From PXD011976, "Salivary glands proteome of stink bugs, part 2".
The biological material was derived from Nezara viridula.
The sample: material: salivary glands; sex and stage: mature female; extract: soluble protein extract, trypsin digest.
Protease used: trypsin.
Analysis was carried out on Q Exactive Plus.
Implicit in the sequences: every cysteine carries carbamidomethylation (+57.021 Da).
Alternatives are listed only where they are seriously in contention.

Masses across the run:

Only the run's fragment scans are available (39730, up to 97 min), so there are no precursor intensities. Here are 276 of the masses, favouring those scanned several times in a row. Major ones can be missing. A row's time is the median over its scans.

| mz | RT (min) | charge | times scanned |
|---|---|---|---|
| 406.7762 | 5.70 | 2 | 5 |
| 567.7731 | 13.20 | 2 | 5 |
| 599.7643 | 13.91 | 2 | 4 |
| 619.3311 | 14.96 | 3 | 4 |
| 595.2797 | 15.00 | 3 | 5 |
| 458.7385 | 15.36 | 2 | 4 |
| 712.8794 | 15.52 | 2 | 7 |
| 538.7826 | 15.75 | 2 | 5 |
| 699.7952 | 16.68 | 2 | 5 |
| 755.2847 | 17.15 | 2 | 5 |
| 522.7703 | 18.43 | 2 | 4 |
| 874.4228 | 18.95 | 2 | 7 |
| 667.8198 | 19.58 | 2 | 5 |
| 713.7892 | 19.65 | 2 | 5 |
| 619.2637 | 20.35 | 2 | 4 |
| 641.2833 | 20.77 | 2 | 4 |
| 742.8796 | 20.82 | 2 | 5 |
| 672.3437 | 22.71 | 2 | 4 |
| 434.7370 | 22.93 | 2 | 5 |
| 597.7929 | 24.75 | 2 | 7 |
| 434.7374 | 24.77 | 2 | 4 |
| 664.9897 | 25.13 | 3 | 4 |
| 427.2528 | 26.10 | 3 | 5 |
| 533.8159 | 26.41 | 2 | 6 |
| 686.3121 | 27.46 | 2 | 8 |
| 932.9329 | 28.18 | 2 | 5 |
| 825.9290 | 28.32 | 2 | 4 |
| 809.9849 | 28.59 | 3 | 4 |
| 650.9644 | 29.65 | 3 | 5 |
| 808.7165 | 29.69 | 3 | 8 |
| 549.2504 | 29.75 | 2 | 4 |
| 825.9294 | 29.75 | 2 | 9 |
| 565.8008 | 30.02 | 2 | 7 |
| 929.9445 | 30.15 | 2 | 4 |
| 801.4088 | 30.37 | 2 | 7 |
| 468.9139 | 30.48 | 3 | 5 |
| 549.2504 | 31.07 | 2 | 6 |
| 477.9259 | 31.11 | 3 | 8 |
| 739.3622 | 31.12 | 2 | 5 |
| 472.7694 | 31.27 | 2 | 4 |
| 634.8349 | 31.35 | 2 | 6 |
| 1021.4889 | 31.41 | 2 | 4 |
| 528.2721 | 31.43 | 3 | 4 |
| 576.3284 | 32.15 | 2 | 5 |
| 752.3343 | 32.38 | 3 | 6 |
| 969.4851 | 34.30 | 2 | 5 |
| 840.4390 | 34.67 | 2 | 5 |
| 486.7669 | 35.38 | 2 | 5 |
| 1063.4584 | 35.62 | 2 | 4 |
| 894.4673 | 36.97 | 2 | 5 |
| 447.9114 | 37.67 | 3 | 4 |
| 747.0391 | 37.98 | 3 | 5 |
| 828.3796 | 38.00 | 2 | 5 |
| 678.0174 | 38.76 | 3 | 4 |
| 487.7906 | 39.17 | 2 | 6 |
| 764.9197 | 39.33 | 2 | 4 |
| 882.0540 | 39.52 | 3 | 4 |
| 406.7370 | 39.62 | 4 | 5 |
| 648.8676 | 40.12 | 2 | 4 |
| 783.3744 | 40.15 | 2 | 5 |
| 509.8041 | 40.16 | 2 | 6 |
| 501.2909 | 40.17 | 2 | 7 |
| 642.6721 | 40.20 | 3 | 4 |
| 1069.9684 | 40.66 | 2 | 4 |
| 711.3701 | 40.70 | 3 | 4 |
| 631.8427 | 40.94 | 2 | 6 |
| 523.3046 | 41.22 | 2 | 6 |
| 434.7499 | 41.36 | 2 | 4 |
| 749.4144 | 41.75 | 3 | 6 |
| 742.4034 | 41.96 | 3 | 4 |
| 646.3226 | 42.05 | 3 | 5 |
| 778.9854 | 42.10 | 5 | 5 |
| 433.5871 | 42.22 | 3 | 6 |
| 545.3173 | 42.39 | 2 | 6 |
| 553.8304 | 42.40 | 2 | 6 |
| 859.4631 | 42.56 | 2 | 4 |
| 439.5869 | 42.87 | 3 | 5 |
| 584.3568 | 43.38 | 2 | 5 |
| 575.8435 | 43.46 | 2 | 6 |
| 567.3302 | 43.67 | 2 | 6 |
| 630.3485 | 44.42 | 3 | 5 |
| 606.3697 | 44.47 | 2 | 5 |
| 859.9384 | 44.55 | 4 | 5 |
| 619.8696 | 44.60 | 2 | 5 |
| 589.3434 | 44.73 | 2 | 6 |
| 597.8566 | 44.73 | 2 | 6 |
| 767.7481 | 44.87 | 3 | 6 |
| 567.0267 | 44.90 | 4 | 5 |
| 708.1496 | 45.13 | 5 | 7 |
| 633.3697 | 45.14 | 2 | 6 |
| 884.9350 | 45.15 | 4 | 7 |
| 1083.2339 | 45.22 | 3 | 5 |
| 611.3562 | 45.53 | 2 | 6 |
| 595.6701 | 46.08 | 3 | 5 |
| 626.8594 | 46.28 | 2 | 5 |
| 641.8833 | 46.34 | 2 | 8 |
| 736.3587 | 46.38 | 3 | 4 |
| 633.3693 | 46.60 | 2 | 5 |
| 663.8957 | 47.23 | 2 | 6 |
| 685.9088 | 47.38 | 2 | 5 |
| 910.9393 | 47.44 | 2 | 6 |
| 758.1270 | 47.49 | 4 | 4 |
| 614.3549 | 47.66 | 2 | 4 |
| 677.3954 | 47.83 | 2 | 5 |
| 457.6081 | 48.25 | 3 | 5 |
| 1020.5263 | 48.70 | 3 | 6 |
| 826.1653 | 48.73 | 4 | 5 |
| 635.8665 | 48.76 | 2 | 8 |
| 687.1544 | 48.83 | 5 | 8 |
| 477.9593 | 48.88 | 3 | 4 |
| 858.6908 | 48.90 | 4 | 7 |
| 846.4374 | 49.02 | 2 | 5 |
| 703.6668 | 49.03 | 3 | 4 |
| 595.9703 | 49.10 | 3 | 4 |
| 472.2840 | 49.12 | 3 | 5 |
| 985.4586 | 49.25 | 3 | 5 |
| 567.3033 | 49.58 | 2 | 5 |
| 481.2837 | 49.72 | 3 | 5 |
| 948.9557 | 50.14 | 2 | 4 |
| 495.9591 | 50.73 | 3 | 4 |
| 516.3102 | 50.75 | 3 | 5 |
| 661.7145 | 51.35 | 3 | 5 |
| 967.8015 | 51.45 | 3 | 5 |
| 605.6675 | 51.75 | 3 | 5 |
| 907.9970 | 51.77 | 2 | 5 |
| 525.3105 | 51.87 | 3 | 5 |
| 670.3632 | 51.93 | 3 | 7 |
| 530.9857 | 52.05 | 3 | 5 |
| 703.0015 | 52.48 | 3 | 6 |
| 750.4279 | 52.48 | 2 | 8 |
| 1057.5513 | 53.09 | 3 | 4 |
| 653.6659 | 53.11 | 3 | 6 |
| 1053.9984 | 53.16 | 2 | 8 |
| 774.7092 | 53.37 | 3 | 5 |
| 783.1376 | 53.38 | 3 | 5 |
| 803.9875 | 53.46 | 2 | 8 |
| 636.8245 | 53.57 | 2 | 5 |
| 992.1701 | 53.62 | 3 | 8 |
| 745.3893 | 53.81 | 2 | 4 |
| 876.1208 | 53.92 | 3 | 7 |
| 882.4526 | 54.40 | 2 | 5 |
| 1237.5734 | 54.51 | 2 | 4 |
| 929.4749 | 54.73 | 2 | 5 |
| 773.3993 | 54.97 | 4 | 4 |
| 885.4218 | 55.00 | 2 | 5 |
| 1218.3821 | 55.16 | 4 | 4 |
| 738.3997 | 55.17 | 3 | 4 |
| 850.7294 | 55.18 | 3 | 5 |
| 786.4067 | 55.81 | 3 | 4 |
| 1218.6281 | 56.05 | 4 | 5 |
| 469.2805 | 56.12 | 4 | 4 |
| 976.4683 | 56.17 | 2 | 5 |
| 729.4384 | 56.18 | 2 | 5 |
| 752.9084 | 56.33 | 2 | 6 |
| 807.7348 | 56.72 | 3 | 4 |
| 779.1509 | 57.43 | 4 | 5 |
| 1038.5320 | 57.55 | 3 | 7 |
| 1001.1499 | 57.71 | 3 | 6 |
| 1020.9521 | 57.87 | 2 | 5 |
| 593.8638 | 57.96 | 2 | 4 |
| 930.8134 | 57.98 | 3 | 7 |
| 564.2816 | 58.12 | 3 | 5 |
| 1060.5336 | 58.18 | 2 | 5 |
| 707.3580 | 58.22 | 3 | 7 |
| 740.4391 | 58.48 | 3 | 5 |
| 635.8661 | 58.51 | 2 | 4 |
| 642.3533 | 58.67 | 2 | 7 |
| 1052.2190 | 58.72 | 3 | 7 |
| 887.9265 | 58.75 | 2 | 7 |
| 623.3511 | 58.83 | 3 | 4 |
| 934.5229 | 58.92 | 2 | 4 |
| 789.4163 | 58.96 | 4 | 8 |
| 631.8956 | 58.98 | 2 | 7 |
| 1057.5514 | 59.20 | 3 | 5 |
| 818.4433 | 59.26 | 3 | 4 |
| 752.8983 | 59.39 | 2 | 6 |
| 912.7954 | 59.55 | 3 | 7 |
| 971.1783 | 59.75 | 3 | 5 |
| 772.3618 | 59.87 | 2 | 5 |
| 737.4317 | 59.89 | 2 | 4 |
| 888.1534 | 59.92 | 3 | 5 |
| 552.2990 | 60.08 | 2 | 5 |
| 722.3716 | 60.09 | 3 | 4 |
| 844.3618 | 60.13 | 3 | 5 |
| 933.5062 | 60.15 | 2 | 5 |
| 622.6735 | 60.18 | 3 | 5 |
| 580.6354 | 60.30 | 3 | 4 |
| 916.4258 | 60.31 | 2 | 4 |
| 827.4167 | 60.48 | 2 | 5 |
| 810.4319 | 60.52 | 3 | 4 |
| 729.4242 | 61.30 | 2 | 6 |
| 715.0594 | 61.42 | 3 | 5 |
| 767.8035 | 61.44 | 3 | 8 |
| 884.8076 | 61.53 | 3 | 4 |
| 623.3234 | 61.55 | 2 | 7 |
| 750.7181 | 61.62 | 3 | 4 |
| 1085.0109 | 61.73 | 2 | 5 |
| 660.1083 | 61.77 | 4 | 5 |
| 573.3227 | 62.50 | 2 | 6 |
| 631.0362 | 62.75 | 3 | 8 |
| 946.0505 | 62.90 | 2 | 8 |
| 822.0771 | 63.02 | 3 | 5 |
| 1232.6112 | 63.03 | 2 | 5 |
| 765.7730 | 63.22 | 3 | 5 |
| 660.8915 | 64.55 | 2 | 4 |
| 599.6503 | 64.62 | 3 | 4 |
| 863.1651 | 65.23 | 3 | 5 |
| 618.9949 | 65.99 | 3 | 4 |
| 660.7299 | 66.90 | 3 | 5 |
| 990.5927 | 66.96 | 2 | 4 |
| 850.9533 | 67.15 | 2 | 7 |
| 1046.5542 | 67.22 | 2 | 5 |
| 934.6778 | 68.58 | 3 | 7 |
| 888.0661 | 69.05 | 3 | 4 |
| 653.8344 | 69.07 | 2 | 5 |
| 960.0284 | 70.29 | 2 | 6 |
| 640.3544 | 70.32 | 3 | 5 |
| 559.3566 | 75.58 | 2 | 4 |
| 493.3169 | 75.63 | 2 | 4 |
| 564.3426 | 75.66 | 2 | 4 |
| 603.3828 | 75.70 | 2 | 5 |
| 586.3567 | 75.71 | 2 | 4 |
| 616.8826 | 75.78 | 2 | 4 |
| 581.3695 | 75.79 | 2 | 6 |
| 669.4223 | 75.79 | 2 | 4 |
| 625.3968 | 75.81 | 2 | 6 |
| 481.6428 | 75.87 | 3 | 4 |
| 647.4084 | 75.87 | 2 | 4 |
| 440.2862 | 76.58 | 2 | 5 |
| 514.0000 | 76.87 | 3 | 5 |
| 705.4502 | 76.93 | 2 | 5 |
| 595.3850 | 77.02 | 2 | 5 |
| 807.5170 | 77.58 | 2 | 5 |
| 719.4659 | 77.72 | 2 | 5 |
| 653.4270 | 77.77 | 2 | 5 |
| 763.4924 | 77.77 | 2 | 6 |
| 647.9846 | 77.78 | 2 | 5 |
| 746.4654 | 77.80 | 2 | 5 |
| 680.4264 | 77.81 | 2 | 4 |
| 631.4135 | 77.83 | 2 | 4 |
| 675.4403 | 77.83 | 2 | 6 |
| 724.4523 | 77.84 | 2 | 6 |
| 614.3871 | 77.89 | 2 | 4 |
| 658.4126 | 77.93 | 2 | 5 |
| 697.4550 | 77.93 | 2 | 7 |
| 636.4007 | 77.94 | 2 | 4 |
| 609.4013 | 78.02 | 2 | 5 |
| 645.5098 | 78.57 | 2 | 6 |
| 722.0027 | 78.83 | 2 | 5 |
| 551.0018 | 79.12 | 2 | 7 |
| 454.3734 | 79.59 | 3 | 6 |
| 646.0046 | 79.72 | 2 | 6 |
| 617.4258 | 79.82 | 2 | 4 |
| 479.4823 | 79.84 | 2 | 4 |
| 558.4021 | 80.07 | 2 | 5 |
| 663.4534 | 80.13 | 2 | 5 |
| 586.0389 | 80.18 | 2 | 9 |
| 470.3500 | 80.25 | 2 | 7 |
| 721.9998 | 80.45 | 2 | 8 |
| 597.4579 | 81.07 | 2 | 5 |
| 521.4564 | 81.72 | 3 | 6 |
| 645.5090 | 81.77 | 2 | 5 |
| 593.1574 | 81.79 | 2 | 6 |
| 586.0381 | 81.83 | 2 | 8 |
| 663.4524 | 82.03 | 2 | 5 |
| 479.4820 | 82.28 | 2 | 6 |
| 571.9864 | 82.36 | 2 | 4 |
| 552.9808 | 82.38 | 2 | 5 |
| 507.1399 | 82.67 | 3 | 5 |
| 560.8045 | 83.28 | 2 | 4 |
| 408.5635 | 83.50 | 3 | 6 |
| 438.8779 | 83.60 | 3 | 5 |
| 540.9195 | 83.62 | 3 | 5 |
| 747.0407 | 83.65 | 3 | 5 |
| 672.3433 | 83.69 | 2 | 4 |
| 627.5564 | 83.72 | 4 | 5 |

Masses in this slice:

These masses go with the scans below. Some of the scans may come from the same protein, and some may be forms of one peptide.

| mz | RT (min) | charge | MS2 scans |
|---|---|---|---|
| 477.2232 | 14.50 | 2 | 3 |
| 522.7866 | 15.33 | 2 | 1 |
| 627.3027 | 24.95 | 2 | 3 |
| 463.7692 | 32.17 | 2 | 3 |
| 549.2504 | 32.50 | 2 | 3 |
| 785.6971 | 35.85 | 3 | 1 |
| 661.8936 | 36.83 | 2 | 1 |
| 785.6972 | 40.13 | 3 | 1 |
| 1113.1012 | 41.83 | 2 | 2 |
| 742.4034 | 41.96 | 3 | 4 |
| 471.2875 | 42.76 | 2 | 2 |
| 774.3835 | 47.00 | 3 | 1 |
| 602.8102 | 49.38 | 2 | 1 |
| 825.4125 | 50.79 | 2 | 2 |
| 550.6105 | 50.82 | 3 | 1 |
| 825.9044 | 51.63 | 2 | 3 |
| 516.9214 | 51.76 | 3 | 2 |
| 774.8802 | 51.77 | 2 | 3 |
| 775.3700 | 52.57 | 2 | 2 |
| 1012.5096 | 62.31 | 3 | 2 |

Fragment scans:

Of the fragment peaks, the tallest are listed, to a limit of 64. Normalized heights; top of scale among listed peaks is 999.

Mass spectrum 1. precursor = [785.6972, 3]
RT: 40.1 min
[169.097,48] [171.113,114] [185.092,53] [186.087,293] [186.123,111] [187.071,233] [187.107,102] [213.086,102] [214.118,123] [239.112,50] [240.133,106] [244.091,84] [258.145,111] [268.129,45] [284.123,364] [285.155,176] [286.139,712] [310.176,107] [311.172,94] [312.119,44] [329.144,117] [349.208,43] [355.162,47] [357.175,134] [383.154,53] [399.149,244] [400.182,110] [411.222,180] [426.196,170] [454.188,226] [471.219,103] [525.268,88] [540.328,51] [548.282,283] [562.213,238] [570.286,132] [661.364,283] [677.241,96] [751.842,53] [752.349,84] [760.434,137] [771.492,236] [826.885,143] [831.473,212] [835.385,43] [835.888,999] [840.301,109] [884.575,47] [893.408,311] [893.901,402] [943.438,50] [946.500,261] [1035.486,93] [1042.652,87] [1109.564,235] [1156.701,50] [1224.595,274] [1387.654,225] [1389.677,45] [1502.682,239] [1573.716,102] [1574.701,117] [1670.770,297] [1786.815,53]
Fragment assignments:
int PA: 169.097
int VA: 171.113
int DP-28: 185.092
int AN: 186.087
int NV-28: 186.123
b2: 187.071
int DP: 213.086
int NV: 214.118
int HT: 239.112
a3: 258.145
b3-18: 268.129
int DPA: 284.123
int VAN: 285.155
b3: 286.139
y2: 310.176
int NVD: 329.144
b4: 357.175
int DPAD: 399.149
int DVAN: 400.182
y3: 411.222
int NVDP: 426.196
b5-17: 454.188
b5: 471.219
y4: 548.282
int PADYD: 562.213
b6: 570.286
y5: 661.364
y12^2: 751.842
y12^2 isotope: 752.349
y6: 760.434
y14-18^2: 826.885
y7: 831.473
b9-18: 835.385
y14^2: 835.888
y15^2: 893.408
y8: 946.500
y18^2: 1035.486
y9: 1109.564
y10: 1224.595
y11: 1387.654
y12: 1502.682
y13: 1573.716
y14: 1670.770
Best candidate: ADVANVDPADYDYN(+0.98)AVLHTYK
Estimated probability: 99%

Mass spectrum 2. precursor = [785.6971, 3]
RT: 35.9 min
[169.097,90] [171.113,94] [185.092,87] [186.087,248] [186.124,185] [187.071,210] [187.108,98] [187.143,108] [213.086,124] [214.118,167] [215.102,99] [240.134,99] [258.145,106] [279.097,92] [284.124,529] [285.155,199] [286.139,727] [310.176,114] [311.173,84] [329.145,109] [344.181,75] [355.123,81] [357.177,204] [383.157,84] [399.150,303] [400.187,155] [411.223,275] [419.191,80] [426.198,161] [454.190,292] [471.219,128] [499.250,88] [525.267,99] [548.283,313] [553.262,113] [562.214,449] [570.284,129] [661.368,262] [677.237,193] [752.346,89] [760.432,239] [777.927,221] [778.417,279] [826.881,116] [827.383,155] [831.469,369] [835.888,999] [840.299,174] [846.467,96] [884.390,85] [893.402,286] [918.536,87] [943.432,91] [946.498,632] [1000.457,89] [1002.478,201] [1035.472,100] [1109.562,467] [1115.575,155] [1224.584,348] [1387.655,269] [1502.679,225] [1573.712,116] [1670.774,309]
The same precursor as scan 1, but 4 min earlier. Shared peaks include scan 1's y10, y11, y12, y13, y14, y14^2, y15^2 and y18^2.
Fragment assignments:
int PA: 169.097
int VA: 171.113
int DP-28: 185.092
int AN: 186.087
int NV-28: 186.124
b2: 187.071
int DV-28: 187.108
int DP: 213.086
int NV: 214.118
int DV: 215.102
a3: 258.145
int DY: 279.097
int DPA: 284.124
int VAN: 285.155
b3: 286.139
y2: 310.176
int NVD: 329.145
b4: 357.177
int DPAD: 399.150
y3: 411.223
int NVDP: 426.198
b5-17: 454.190
b5: 471.219
y4: 548.283
b6-17: 553.262
int PADYD: 562.214
b6: 570.284
y5: 661.368
y6: 760.432
y14-18^2: 826.881
y14-18^2 isotope: 827.383
y7: 831.469
y14^2: 835.888
y15-18^2: 884.390
y15^2: 893.402
y8: 946.498
y18^2: 1035.472
y9: 1109.562
y10: 1224.584
y11: 1387.655
y12: 1502.679
y13: 1573.712
y14: 1670.774
Best candidate: ADVANVDPADYDYN(+0.98)AVLHTYK
Estimated probability: 99%

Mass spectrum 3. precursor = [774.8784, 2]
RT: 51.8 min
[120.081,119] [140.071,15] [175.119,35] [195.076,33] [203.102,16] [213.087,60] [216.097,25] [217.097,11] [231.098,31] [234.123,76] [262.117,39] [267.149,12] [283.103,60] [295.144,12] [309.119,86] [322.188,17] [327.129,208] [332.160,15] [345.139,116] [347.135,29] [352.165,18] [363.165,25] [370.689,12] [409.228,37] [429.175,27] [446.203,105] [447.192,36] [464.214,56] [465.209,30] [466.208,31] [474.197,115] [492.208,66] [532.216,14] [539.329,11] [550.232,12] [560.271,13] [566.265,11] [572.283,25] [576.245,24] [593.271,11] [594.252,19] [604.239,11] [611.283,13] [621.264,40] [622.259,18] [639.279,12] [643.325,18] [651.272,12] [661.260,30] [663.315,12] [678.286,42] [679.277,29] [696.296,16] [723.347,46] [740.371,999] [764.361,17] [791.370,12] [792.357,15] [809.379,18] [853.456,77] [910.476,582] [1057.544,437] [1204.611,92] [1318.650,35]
Fragment assignments:
Imm-F: 120.081
y1: 175.119
a2: 203.102
b2-18: 213.087
int TN: 216.097
b2: 231.098
int NF-28: 234.123
int NF: 262.117
int FF-28: 267.149
int FF: 295.144
y2: 322.188
b3-18: 327.129
int PAY: 332.160
b3: 345.139
int FFG: 352.165
int TNF: 363.165
y6^2: 370.689
a4: 464.214
int NFFG: 466.208
b4-18: 474.197
b4: 492.208
y4: 572.283
a5: 611.283
b5-18: 621.264
b5: 639.279
y5: 643.325
b6-18: 678.286
b6-17: 679.277
b6: 696.296
y6-17: 723.347
y6: 740.371
b7-18: 791.370
b7-17: 792.357
b7: 809.379
y7: 853.456
y8: 910.476
y9: 1057.544
y10: 1204.611
y11: 1318.650
Best candidate: ETNFFGIPAYSFR
Estimated probability: 99%

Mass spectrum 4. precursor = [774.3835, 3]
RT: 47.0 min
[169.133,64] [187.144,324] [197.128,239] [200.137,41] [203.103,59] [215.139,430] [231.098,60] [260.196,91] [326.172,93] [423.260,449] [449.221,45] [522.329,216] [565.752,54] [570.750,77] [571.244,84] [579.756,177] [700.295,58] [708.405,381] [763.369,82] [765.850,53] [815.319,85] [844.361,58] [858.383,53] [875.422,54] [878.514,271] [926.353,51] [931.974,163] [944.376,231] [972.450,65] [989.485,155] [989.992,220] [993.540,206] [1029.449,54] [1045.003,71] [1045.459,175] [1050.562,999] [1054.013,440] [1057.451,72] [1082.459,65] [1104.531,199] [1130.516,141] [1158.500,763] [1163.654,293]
Fragment assignments:
a2: 187.144
b2-18: 197.128
int TE-28: 203.103
b2: 215.139
int TE: 231.098
y2: 260.196
b3-18: 326.172
y3: 423.260
int WVY: 449.221
y4: 522.329
b11-18^2: 570.750
b11-17^2: 571.244
b11^2: 579.756
y5: 708.405
y7: 878.514
y17^2: 931.974
y18^2: 989.485
y18^2 isotope: 989.992
y8: 993.540
y19-18^2: 1045.003
y9: 1050.562
y19^2: 1054.013
y20^2: 1104.531
b11: 1158.500
y10: 1163.654
Best candidate: LTEN(+0.98)GRDANGEIGDGLWVYIK
Estimated probability: 95%

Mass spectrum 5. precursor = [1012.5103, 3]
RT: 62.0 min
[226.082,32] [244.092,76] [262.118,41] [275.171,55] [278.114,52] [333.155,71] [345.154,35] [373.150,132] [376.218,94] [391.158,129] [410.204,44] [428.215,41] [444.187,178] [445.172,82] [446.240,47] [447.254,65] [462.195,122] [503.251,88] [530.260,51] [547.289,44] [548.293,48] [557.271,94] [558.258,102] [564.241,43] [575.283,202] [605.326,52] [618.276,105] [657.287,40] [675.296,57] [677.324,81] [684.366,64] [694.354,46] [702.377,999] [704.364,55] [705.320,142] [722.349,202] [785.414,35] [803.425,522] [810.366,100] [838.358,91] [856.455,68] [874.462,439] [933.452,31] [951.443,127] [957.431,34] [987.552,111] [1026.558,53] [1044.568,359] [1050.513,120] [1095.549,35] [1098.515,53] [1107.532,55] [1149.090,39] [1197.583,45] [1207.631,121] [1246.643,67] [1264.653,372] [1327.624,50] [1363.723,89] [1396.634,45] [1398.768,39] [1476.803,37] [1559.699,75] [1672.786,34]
Fragment assignments:
b2-18: 226.082
b2: 244.092
int NF: 262.118
y3: 275.171
int GYG: 278.114
int NFA: 333.155
b3-18: 373.150
y4: 376.218
b3: 391.158
int PGTAT: 428.215
b4-18: 444.187
b4-17: 445.172
int NFAL: 446.240
y5: 447.254
b4: 462.195
int PLYE: 503.251
a5: 547.289
b5-18: 557.271
b5-17: 558.258
b5: 575.283
y7: 605.326
int PLYED: 618.276
int PLYEDG: 675.296
y8-18: 684.366
a6: 694.354
y8: 702.377
b6-17: 705.320
b6: 722.349
y9-18: 785.414
y9: 803.425
y10-18: 856.455
y10: 874.462
y11: 987.552
y12-18: 1026.558
y12: 1044.568
b9: 1095.549
y13: 1207.631
y14-18: 1246.643
y14: 1264.653
y15: 1363.723
b12: 1396.634
y16: 1476.803
b13: 1559.699
b14: 1672.786
Best candidate: ENFALFPLYEDGYLVGYGLATPGTATAGK
Estimated probability: 99%

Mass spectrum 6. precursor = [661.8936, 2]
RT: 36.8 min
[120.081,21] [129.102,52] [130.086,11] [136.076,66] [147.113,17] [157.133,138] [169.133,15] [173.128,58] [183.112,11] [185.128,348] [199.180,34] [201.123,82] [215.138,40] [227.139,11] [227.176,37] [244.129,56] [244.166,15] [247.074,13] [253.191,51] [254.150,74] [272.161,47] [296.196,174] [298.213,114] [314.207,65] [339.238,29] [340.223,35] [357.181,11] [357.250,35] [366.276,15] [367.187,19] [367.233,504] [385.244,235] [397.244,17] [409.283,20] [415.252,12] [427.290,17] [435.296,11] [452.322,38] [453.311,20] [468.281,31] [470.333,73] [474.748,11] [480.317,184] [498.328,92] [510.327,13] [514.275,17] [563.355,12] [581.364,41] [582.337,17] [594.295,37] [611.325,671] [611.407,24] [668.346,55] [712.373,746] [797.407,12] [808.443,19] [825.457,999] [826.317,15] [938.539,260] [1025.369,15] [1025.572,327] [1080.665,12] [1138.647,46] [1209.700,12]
Fragment assignments:
a2: 157.133
int LS-28: 173.128
int LS-18: 183.112
b2: 185.128
int II-28: 199.180
int LS: 201.123
int IT: 215.138
int II: 227.176
y2: 244.129
int ALS-18: 254.150
int ALS: 272.161
int LSI-18: 296.196
b3: 298.213
int LSI: 314.207
a4: 357.250
b4-18: 367.233
b4: 385.244
int SIIT: 415.252
int LSII: 427.290
a5: 470.333
b5-18: 480.317
b5: 498.328
y4: 514.275
y5-17: 594.295
y5: 611.325
b6: 611.407
y6: 712.373
y7: 825.457
y8: 938.539
y9: 1025.572
y10: 1138.647
y11: 1209.700
Best candidate: LALSIITPNRPQ
Estimated probability: 99%

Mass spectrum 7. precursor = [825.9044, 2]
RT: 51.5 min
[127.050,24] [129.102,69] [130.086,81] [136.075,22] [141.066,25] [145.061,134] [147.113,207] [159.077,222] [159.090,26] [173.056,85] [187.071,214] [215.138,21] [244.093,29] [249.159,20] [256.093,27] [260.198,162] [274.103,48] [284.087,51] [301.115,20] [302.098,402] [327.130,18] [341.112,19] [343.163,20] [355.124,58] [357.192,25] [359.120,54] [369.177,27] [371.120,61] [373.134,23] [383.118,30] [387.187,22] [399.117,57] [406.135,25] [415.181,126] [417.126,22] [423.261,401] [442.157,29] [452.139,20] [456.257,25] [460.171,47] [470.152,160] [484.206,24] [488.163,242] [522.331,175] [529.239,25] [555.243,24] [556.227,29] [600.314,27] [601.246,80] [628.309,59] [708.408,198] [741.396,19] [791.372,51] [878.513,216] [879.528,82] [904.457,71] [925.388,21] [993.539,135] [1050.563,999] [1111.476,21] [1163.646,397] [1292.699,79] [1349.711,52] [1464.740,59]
Against scan 4, the neutral mass is about 670.33 Da lighter. Recurring here: that scan's y2, y3, y4, y5, y7, y8, y9 and y10. Moved by the same mass: scan 4's b11 to 488.163 (b5 here).
Fragment assignments:
y1-18: 129.102
y1-17: 130.086
Imm-Y: 136.075
int N(+0.98)G-28: 145.061
y1: 147.113
a2: 159.077
Imm-W: 159.090
int N(+0.98)G: 173.056
b2: 187.071
int AN(+0.98)G: 244.093
y2: 260.198
a3: 274.103
b3-18: 284.087
b3: 302.098
b4-18: 341.112
int IGDG: 343.163
int GLW: 357.192
b4: 359.120
int AN(+0.98)GE: 373.134
int N(+0.98)GEI: 415.181
y3: 423.261
a5: 460.171
b5-18: 470.152
b5: 488.163
y4: 522.331
b6: 601.246
y5: 708.408
y7: 878.513
b10-18: 925.388
y8: 993.539
y9: 1050.563
b11-18: 1111.476
y10: 1163.646
y11: 1292.699
y12: 1349.711
y13: 1464.740
Best candidate: DAN(+0.98)GEIGDGLWVYIK
Estimated probability: 99%

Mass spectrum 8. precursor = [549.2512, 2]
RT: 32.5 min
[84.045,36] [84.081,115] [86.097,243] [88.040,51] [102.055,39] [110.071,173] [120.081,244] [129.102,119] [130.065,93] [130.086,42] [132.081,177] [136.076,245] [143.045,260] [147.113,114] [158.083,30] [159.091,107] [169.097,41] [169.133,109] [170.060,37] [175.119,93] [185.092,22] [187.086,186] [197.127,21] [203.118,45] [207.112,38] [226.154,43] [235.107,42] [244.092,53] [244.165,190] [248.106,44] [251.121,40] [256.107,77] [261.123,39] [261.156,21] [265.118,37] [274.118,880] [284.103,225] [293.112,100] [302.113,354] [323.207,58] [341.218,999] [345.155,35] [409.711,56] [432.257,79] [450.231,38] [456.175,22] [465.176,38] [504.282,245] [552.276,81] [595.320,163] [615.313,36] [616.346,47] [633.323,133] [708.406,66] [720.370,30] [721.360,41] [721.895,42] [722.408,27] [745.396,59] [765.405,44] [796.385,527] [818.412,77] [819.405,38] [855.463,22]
Fragment assignments:
Imm-E-18: 84.045
Imm-K-17: 84.081
a1: 88.040
Imm-E: 102.055
y1-18: 129.102
y1-17: 130.086
Imm-Y: 136.076
y1: 147.113
Imm-W: 159.091
y2-18: 226.154
y2: 244.165
int YP: 261.123
int YE-28: 265.118
a2: 274.118
b2-18: 284.103
int YE: 293.112
b2: 302.113
y3-18: 323.207
y3: 341.218
int YEY: 456.175
b3: 465.176
y4: 504.282
y5-18: 615.313
y5: 633.323
y6: 796.385
Best candidate: DWYEYPPK
Estimated probability: 99%

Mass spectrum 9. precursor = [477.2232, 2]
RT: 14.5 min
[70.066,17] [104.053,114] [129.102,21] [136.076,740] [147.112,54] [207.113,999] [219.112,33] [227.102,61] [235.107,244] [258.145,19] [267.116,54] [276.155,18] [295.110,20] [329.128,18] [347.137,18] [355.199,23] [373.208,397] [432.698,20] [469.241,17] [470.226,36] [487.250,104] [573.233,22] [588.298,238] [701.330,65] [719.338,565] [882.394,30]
Fragment assignments:
Imm-P: 70.066
Imm-M: 104.053
y1-18: 129.102
Imm-Y: 136.076
y1: 147.112
a2: 207.113
int PE: 227.102
b2: 235.107
y2-18: 258.145
int YM-28: 267.116
y2: 276.155
int YM: 295.110
int MTN-18: 329.128
int MTN: 347.137
y3-18: 355.199
y3: 373.208
y7-18^2: 432.698
y4-18: 469.241
y4-17: 470.226
y4: 487.250
y5: 588.298
y6-18: 701.330
y6: 719.338
y7: 882.394
Best candidate: AYMTNPEK
Estimated probability: 99%

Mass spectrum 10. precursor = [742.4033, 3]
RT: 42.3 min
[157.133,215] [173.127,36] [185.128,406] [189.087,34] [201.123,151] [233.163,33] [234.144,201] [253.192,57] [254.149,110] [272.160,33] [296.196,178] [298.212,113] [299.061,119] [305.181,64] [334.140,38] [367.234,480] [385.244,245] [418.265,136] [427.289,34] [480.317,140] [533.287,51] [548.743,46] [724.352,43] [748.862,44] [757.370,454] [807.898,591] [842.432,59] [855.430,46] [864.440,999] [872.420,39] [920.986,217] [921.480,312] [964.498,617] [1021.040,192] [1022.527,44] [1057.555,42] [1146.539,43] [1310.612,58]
Compared with scan 6, the neutral mass is about 902.42 Da heavier. The peaks in common include that scan's b2, b3 and b4. Moved by the same mass: that scan's y2 to 1146.539 (y10 here).
Fragment assignments:
a2: 157.133
b2: 185.128
y4-17^2: 201.123
y2: 234.144
int ALS-18: 254.149
int ALS: 272.160
b3: 298.212
y3: 305.181
b4-18: 367.234
b4: 385.244
y4: 418.265
int LSII: 427.289
b5-18: 480.317
y5: 533.287
y13-17^2: 748.862
y13^2: 757.370
y14^2: 807.898
y15-18^2: 855.430
y15^2: 864.440
y16^2: 920.986
y16^2 isotope: 921.480
y17^2: 964.498
y18^2: 1021.040
y10: 1146.539
Best candidate: LALSIITPNRPQCLDDLASK
Estimated probability: 99%

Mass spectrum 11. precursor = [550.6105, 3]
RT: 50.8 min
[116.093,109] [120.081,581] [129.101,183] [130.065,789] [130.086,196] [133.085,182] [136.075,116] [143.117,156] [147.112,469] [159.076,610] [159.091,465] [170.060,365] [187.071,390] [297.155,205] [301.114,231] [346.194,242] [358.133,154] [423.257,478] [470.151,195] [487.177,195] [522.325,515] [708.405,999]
Relative to scan 7, this peptide measures about 0.98 Da lighter. Shared peaks include scan 7's b2, y1, y3, y4 and y5. Shifted by that mass: that scan's b3 to 301.114, b4 to 358.133, b5 to 487.177.
Fragment assignments:
y1-18: 129.101
y1-17: 130.086
Imm-Y: 136.075
y1: 147.112
a2: 159.076
Imm-W: 159.091
b2: 187.071
b3: 301.114
y5-17^2: 346.194
b4: 358.133
y3: 423.257
b5-17: 470.151
b5: 487.177
y4: 522.325
y5: 708.405
Best candidate: DANGEIGDGLWVYIK
Estimated probability: 99%

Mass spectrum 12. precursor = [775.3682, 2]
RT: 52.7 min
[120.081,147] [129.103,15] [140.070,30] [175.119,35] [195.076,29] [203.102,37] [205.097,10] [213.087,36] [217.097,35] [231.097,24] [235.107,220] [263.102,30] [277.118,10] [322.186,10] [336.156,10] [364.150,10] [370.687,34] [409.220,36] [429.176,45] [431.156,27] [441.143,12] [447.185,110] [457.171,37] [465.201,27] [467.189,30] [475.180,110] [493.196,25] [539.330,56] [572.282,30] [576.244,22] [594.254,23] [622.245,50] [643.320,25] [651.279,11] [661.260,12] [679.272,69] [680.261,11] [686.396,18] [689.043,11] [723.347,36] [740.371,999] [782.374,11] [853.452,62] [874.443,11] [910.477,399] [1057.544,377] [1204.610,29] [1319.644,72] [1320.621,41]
Against scan 3, the neutral mass is about 0.98 Da heavier. Shared peaks include scan 3's y4, y5, y6, y6^2, y7, y8, y9 and y10. Moved by the same mass: scan 3's b4 to 493.196, y11 to 1319.644.
Fragment assignments:
Imm-F: 120.081
y1: 175.119
a2: 203.102
int FG: 205.097
b2-18: 213.087
b2: 231.097
int AY: 235.107
int N(+0.98)F: 263.102
y2: 322.186
int TN(+0.98)F: 364.150
y6^2: 370.687
y3: 409.220
a4: 465.201
int N(+0.98)FFG: 467.189
b4-18: 475.180
b4: 493.196
y4: 572.282
b5-18: 622.245
y5: 643.320
b6-18: 679.272
b6-17: 680.261
y6-17: 723.347
y6: 740.371
y7: 853.452
y8: 910.477
y9: 1057.544
y10: 1204.610
y11: 1319.644
Best candidate: ETN(+0.98)FFGIPAYSFR
Estimated probability: 99%

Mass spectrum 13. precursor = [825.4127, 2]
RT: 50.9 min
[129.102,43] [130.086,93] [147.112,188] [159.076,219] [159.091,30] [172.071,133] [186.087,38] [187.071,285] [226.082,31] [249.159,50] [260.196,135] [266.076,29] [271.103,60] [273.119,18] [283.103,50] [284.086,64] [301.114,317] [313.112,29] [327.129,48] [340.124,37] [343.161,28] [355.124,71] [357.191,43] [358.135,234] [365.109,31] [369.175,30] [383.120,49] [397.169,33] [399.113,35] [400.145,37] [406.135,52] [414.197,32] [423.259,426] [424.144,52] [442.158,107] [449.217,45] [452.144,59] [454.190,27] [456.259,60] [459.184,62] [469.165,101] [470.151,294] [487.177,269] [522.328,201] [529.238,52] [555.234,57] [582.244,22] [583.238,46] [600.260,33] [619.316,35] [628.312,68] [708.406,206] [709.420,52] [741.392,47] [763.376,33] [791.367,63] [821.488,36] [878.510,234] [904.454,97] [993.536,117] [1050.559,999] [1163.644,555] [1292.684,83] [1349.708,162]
Same neutral mass as scan 11, at another charge and at about the same time. The peaks in common include that scan's b2, b3, b4, b5, y1, y3, y4 and y5.
Fragment assignments:
y1-18: 129.102
y1-17: 130.086
y1: 147.112
a2: 159.076
Imm-W: 159.091
int NG: 172.071
int AN: 186.087
b2: 187.071
y2: 260.196
a3: 273.119
b3-18: 283.103
b3-17: 284.086
b3: 301.114
b4-18: 340.124
int IGDG: 343.161
int GLW: 357.191
b4: 358.135
int NGEI: 414.197
y3: 423.259
int WVY: 449.217
int GLWV: 456.259
a5: 459.184
b5-18: 469.165
b5-17: 470.151
b5: 487.177
y4: 522.328
b6-18: 582.244
b6-17: 583.238
b6: 600.260
y5: 708.406
y6: 821.488
y7: 878.510
y8: 993.536
y9: 1050.559
y10: 1163.644
y11: 1292.684
y12: 1349.708
Best candidate: DANGEIGDGLWVYIK
Estimated probability: 99%

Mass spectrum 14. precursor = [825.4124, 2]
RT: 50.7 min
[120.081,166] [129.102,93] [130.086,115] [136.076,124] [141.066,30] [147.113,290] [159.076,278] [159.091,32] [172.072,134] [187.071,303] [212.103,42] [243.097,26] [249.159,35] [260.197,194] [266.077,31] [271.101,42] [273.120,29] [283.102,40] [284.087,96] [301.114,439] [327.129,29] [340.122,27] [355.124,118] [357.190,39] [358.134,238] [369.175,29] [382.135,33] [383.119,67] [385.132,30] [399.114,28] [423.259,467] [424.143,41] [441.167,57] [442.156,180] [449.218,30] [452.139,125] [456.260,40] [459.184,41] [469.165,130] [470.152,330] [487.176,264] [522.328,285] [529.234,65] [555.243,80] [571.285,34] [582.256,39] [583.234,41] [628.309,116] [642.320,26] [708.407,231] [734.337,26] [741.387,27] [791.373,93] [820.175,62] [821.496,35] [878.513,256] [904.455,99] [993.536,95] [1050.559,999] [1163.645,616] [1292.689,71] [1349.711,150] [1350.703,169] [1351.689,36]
Same neutral mass as scan 11, in a different charge state and at about the same time. Shared peaks include that scan's b2, b3, b4, b5, y1, y3, y4 and y5.
Fragment assignments:
y1-18: 129.102
y1-17: 130.086
Imm-Y: 136.076
y1: 147.113
a2: 159.076
Imm-W: 159.091
int NG: 172.072
b2: 187.071
y2: 260.197
a3: 273.120
b3-18: 283.102
b3-17: 284.087
b3: 301.114
b4-18: 340.122
int GLW: 357.190
b4: 358.134
y3: 423.259
int WVY: 449.218
int GLWV: 456.260
a5: 459.184
b5-18: 469.165
b5-17: 470.152
b5: 487.176
y4: 522.328
b6-18: 582.256
b6-17: 583.234
y5: 708.407
y6: 821.496
y7: 878.513
y8: 993.536
y9: 1050.559
y10: 1163.645
y11: 1292.689
y12: 1349.711
y12 isotope: 1350.703
Best candidate: DANGEIGDGLWVYIK
Estimated probability: 99%

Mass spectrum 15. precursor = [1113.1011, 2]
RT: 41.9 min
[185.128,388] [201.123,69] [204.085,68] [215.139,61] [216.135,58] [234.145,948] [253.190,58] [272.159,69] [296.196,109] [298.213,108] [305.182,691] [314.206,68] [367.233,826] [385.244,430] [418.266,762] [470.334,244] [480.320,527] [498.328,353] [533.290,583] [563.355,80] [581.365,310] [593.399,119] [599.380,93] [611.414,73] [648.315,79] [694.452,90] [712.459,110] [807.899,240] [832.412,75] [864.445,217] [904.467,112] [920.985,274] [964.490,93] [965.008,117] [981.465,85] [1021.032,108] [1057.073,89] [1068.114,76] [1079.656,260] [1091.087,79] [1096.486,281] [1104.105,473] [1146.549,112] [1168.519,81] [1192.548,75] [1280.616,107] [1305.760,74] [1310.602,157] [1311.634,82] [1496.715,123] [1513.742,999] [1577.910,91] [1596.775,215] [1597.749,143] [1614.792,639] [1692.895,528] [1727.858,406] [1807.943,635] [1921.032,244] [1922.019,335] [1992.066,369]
The same neutral mass as scan 10, at another charge and at about the same time. Recurring here: that scan's y4, y5, y10, y14^2, y15^2, y16^2, y17^2 and y18^2.
Fragment assignments:
b2: 185.128
int LS: 201.123
int IT: 215.139
y2-18: 216.135
y2: 234.145
int ALS: 272.159
int LSI-18: 296.196
b3: 298.213
y3: 305.182
int LSI: 314.206
b4-18: 367.233
b4: 385.244
y4: 418.266
a5: 470.334
b5-18: 480.320
b5: 498.328
y5: 533.290
b6-18: 593.399
b6: 611.414
y6: 648.315
b7-18: 694.452
b7: 712.459
y14^2: 807.899
y15^2: 864.445
b16^2: 904.467
y16^2: 920.985
y17^2: 964.490
y18^2: 1021.032
b10: 1079.656
precursor-18^2: 1104.105
y10: 1146.549
y13-17: 1496.715
y13: 1513.742
b14: 1577.910
y14-18: 1596.775
y14-17: 1597.749
y14: 1614.792
b15: 1692.895
y15: 1727.858
b16: 1807.943
b17: 1921.032
b18: 1992.066
Best candidate: LALSIITPNRPQCLDDLASK
Estimated probability: 99%

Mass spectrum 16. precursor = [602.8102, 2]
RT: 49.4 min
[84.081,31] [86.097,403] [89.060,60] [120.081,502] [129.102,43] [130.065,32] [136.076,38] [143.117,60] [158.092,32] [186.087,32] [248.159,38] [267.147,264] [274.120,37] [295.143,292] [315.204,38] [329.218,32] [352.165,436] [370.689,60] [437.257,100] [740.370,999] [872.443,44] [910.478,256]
Relative to scan 3, the neutral mass is about 344.14 Da lighter. Shared peaks include that scan's y6, y6^2 and y8. Shifted by that mass: scan 3's b5 to 295.143 (b2 here), b6 to 352.165 (b3 here).
Fragment assignments:
Imm-L/I: 86.097
Imm-F: 120.081
Imm-Y: 136.076
y1-17: 158.092
a2: 267.147
b2: 295.143
b3: 352.165
y6^2: 370.689
y6: 740.370
y8: 910.478
Best candidate: FFGIPAYSFR
Estimated probability: 60%

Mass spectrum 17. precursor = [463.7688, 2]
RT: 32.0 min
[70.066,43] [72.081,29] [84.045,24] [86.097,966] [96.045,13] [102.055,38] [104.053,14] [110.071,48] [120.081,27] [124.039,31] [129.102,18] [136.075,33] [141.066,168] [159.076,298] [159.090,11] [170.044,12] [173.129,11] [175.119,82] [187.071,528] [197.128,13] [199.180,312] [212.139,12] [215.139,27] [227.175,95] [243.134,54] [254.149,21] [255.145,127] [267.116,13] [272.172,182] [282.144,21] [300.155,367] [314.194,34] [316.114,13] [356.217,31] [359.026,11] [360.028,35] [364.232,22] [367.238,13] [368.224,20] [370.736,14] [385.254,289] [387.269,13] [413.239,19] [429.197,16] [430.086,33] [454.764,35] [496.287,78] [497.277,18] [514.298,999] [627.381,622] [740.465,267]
Fragment assignments:
Imm-P: 70.066
Imm-E-18: 84.045
Imm-L/I: 86.097
Imm-E: 102.055
a2: 159.076
y1: 175.119
b2: 187.071
int LI-28: 199.180
int EL-28: 215.139
int LI: 227.175
int EL: 243.134
y2-17: 255.145
y2: 272.172
b3-18: 282.144
b3: 300.155
y5^2: 314.194
int ELI: 356.217
y6^2: 370.736
y3: 385.254
b4: 413.239
precursor-18^2: 454.764
y4-18: 496.287
y4: 514.298
y5: 627.381
y6: 740.465
Best candidate: GELIEIPR
Estimated probability: 99%

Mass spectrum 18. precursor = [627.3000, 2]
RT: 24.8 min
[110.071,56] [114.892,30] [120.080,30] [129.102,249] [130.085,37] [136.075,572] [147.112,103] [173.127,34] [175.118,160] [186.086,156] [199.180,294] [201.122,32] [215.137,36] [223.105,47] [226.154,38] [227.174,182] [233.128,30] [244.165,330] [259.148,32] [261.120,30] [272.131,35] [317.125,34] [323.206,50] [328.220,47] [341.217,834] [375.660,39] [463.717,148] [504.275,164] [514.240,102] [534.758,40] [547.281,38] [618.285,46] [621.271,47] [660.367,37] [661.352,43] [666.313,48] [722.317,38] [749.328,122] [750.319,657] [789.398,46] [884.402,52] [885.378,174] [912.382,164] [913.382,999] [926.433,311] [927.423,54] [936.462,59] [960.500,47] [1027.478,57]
Against scan 8, this peptide measures about 156.10 Da heavier. Shared peaks include that scan's y1, y2, y3 and y4. Shifted by that mass: scan 8's b3 to 621.271 (b4 here).
Fragment assignments:
y1-18: 129.102
y1-17: 130.085
Imm-Y: 136.075
y1: 147.112
y2-18: 226.154
int YP-28: 233.128
y2: 244.165
int YP: 261.120
b2: 272.131
y3-18: 323.206
y3: 341.217
b5^2: 375.660
y4: 504.275
precursor-18^2: 618.285
b4: 621.271
a5: 722.317
b5: 750.319
b6: 913.382
Best candidate: RDWYEYPPK
Estimated probability: 99%

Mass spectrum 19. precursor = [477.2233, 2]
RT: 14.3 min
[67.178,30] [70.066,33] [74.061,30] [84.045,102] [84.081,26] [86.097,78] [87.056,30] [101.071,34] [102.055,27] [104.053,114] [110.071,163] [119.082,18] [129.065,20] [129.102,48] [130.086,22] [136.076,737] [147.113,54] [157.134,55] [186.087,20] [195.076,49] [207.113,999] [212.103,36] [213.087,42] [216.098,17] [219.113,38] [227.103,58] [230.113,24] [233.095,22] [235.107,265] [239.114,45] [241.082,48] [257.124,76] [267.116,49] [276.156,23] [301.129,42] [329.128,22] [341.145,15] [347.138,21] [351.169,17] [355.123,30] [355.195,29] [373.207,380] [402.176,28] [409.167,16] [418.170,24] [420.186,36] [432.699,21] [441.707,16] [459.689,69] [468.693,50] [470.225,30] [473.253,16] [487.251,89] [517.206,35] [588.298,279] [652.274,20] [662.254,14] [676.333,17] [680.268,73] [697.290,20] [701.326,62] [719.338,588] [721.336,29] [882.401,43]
Same precursor as scan 9 and at about the same time. Shared peaks include scan 9's b2, y1, y2, y3, y4, y5, y6 and y7.
Fragment assignments:
Imm-P: 70.066
Imm-T: 74.061
Imm-E-18: 84.045
Imm-K-17: 84.081
Imm-N: 87.056
Imm-E: 102.055
Imm-M: 104.053
y1-18: 129.102
y1-17: 130.086
Imm-Y: 136.076
y1: 147.113
a2: 207.113
int NP: 212.103
int TN: 216.098
int PE: 227.103
int MT: 233.095
b2: 235.107
y2: 276.156
int MTN-18: 329.128
int NPE: 341.145
int MTN: 347.138
y6-18^2: 351.169
y3-18: 355.195
y3: 373.207
y7-18^2: 432.699
y7^2: 441.707
y4-17: 470.225
y4: 487.251
y5: 588.298
y6-18: 701.326
y6: 719.338
y7: 882.401
Best candidate: AYMTNPEK
Estimated probability: 99%

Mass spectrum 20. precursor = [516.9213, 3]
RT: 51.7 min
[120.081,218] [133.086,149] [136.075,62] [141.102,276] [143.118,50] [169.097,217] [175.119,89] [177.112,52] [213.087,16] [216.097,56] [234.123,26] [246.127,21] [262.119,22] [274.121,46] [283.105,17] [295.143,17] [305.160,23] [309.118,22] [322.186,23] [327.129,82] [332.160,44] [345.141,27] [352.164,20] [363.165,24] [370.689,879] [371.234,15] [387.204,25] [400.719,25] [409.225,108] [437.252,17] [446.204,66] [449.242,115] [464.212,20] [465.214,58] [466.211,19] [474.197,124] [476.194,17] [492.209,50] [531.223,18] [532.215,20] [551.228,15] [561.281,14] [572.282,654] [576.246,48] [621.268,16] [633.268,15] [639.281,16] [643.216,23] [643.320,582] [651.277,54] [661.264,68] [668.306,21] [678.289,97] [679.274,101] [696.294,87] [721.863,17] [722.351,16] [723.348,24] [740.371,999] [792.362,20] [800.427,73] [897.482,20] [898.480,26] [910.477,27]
The same neutral mass as scan 3, at another charge and at about the same time. The peaks in common include scan 3's b6, y1, y2, y4, y5, y6, y6^2 and y8.
Fragment assignments:
Imm-F: 120.081
Imm-Y: 136.075
int PA-28: 141.102
int PA: 169.097
y1: 175.119
b2-18: 213.087
int TN: 216.097
int NF-28: 234.123
int NF: 262.119
int FF: 295.143
y2-17: 305.160
y2: 322.186
b3-18: 327.129
int PAY: 332.160
b3: 345.141
int FFG: 352.164
int TNF: 363.165
y6^2: 370.689
a4: 464.212
int NFFG: 466.211
b4-18: 474.197
b4: 492.209
y4: 572.282
b5-18: 621.268
b5: 639.281
y5: 643.320
a6: 668.306
b6-18: 678.289
b6-17: 679.274
b6: 696.294
y6-17: 723.348
y6: 740.371
b7-17: 792.362
y8: 910.477
Best candidate: ETNFFGIPAYSFR
Estimated probability: 99%

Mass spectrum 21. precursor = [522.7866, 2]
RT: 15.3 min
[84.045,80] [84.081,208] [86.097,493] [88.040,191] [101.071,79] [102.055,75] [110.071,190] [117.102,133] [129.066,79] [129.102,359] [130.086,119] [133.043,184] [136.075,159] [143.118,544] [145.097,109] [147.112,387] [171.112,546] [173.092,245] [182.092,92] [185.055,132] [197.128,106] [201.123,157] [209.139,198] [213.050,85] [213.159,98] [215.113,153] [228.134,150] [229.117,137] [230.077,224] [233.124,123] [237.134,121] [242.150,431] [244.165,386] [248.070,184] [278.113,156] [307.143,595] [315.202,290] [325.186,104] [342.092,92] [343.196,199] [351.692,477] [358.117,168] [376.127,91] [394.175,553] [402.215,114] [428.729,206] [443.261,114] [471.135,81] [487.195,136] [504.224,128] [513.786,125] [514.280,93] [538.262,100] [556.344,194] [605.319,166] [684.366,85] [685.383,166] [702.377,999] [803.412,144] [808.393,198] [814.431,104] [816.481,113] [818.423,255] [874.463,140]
Against scan 5, the neutral mass is about 1990.95 Da lighter. Shared peaks include that scan's y7, y8 and y10.
Fragment assignments:
Imm-K-17: 84.081
Imm-L/I: 86.097
int AG-28: 101.071
int AG: 129.066
y1-18: 129.102
y1-17: 130.086
a2: 143.118
int AT-28: 145.097
y1: 147.112
b2: 171.112
int AT: 173.092
b3: 242.150
a4: 315.202
b4-18: 325.186
b4: 343.196
y8^2: 351.692
y9^2: 402.215
y10-18^2: 428.729
precursor-18^2: 513.786
y7: 605.319
y8-18: 684.366
y8: 702.377
y10: 874.463
Best candidate: GLATPGTATAGK
Estimated probability: 80%

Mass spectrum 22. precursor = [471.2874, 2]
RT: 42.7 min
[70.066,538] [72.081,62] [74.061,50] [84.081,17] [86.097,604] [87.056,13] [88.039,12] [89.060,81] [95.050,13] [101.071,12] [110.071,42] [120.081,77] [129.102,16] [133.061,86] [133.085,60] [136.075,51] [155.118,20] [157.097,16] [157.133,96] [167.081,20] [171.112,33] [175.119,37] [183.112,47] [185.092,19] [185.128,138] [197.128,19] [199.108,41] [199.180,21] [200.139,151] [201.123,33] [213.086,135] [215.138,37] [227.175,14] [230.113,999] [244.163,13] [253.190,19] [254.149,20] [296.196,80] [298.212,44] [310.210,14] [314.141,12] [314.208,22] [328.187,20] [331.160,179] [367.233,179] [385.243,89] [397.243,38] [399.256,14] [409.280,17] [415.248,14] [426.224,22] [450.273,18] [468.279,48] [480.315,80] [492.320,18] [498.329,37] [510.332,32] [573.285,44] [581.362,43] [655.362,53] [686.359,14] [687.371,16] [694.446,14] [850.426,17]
Relative to scan 6, this peptide measures about 381.21 Da lighter. Shared peaks include scan 6's b2, b3, b4 and b5. Moved by the same mass: that scan's y4 to 133.061 (y1 here), y5 to 230.113 (y2 here), y6 to 331.160 (y3 here).
Fragment assignments:
Imm-P: 70.066
Imm-T: 74.061
Imm-L/I: 86.097
Imm-N: 87.056
y1: 133.061
a2: 157.133
int TP-28: 171.112
int LS-18: 183.112
b2: 185.128
int IT-18: 197.128
int TP: 199.108
int II-28: 199.180
int LS: 201.123
y2-17: 213.086
int IT: 215.138
int II: 227.175
y2: 230.113
int LSI-18: 296.196
b3: 298.212
int LSI: 314.208
y3: 331.160
b4-18: 367.233
b4: 385.243
b5-18: 480.315
b5: 498.329
b7-18: 694.446
Best candidate: LALSIITPN
Estimated probability: 99%

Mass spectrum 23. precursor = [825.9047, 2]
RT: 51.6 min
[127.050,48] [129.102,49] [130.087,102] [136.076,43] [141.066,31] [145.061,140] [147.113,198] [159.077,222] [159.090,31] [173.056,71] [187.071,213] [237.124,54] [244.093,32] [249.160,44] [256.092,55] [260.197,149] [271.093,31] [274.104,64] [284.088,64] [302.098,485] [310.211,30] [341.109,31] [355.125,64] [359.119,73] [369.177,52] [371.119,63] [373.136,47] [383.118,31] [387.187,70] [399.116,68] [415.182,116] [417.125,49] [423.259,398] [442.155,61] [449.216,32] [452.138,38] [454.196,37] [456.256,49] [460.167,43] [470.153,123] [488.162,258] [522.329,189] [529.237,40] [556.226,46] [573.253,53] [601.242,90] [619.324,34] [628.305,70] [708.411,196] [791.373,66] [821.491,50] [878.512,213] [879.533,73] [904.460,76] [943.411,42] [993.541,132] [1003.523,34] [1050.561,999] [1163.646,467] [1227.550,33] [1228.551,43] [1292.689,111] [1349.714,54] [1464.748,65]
Same precursor as scan 7 and at about the same time. Recurring here: that scan's y5, y7, y8, y9, y10, y11, y12 and y13.
Fragment assignments:
y1-18: 129.102
y1-17: 130.087
Imm-Y: 136.076
int N(+0.98)G-28: 145.061
y1: 147.113
a2: 159.077
Imm-W: 159.090
int N(+0.98)G: 173.056
b2: 187.071
int AN(+0.98)G: 244.093
y2: 260.197
a3: 274.104
b3-18: 284.088
b3: 302.098
b4-18: 341.109
b4: 359.119
int AN(+0.98)GE: 373.136
int N(+0.98)GEI: 415.182
y3: 423.259
int WVY: 449.216
a5: 460.167
b5-18: 470.153
b5: 488.162
y4: 522.329
a6: 573.253
b6: 601.242
y5: 708.411
y6: 821.491
y7: 878.512
y8: 993.541
y9: 1050.561
y10: 1163.646
b12: 1228.551
y11: 1292.689
y12: 1349.714
y13: 1464.748
Best candidate: DAN(+0.98)GEIGDGLWVYIK
Estimated probability: 99%

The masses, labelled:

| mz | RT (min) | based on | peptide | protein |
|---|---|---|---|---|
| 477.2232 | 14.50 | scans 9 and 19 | AYMTNPEK | Uncharacterized protein (A0A9P0H7W1) |
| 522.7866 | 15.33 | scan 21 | GLATPGTATAGK (uncertain) | Uncharacterized protein (A0A9P0H7W1), if the peptide is right |
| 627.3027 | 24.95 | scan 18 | RDWYEYPPK | Uncharacterized protein (A0A9P0H7W1) |
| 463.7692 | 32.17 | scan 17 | GELIEIPR | Uncharacterized protein (A0A9P0H7W1) |
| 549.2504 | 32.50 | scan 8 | DWYEYPPK | Uncharacterized protein (A0A9P0H7W1) |
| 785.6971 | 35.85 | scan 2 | ADVANVDPADYDYN(+0.98)AVLHTYK | Uncharacterized protein (A0A9P0H7W1) |
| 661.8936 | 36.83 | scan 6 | LALSIITPNRPQ | Uncharacterized protein (A0A9P0H7W1) |
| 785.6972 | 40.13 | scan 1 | ADVANVDPADYDYN(+0.98)AVLHTYK | Uncharacterized protein (A0A9P0H7W1) |
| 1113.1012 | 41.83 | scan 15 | LALSIITPNRPQCLDDLASK | Uncharacterized protein (A0A9P0H7W1) |
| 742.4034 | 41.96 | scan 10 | LALSIITPNRPQCLDDLASK | Uncharacterized protein (A0A9P0H7W1) |
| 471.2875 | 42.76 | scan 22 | LALSIITPN | Uncharacterized protein (A0A9P0H7W1) |
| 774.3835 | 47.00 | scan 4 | LTEN(+0.98)GRDANGEIGDGLWVYIK | Uncharacterized protein (A0A9P0H7W1) |
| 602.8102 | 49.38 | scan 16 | FFGIPAYSFR (uncertain) | Uncharacterized protein (A0A9P0H7W1), if the peptide is right |
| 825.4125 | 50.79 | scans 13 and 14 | DANGEIGDGLWVYIK | Uncharacterized protein (A0A9P0H7W1) |
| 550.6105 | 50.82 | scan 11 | DANGEIGDGLWVYIK | Uncharacterized protein (A0A9P0H7W1) |
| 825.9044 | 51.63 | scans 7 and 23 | DAN(+0.98)GEIGDGLWVYIK | Uncharacterized protein (A0A9P0H7W1) |
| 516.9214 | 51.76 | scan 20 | ETNFFGIPAYSFR | Uncharacterized protein (A0A9P0H7W1) |
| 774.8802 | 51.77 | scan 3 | ETNFFGIPAYSFR | Uncharacterized protein (A0A9P0H7W1) |
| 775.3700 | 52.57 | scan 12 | ETN(+0.98)FFGIPAYSFR | Uncharacterized protein (A0A9P0H7W1) |
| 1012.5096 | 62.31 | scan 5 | ENFALFPLYEDGYLVGYGLATPGTATAGK | Uncharacterized protein (A0A9P0H7W1) |

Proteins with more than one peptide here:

- Scans 1, 2, 3, 4, 5, 6, 7, 8, 9, 10, 11, 12, 13, 14, 15, 17, 18, 19, 20, 22 and 23: 12 peptides of Uncharacterized protein (NEZAVI_LOCUS6972, A0A9P0H7W1). These scans cover residues 101-171, 208-236 and 238-266 of its 301 residues. Scans 16 and 21 may belong here too.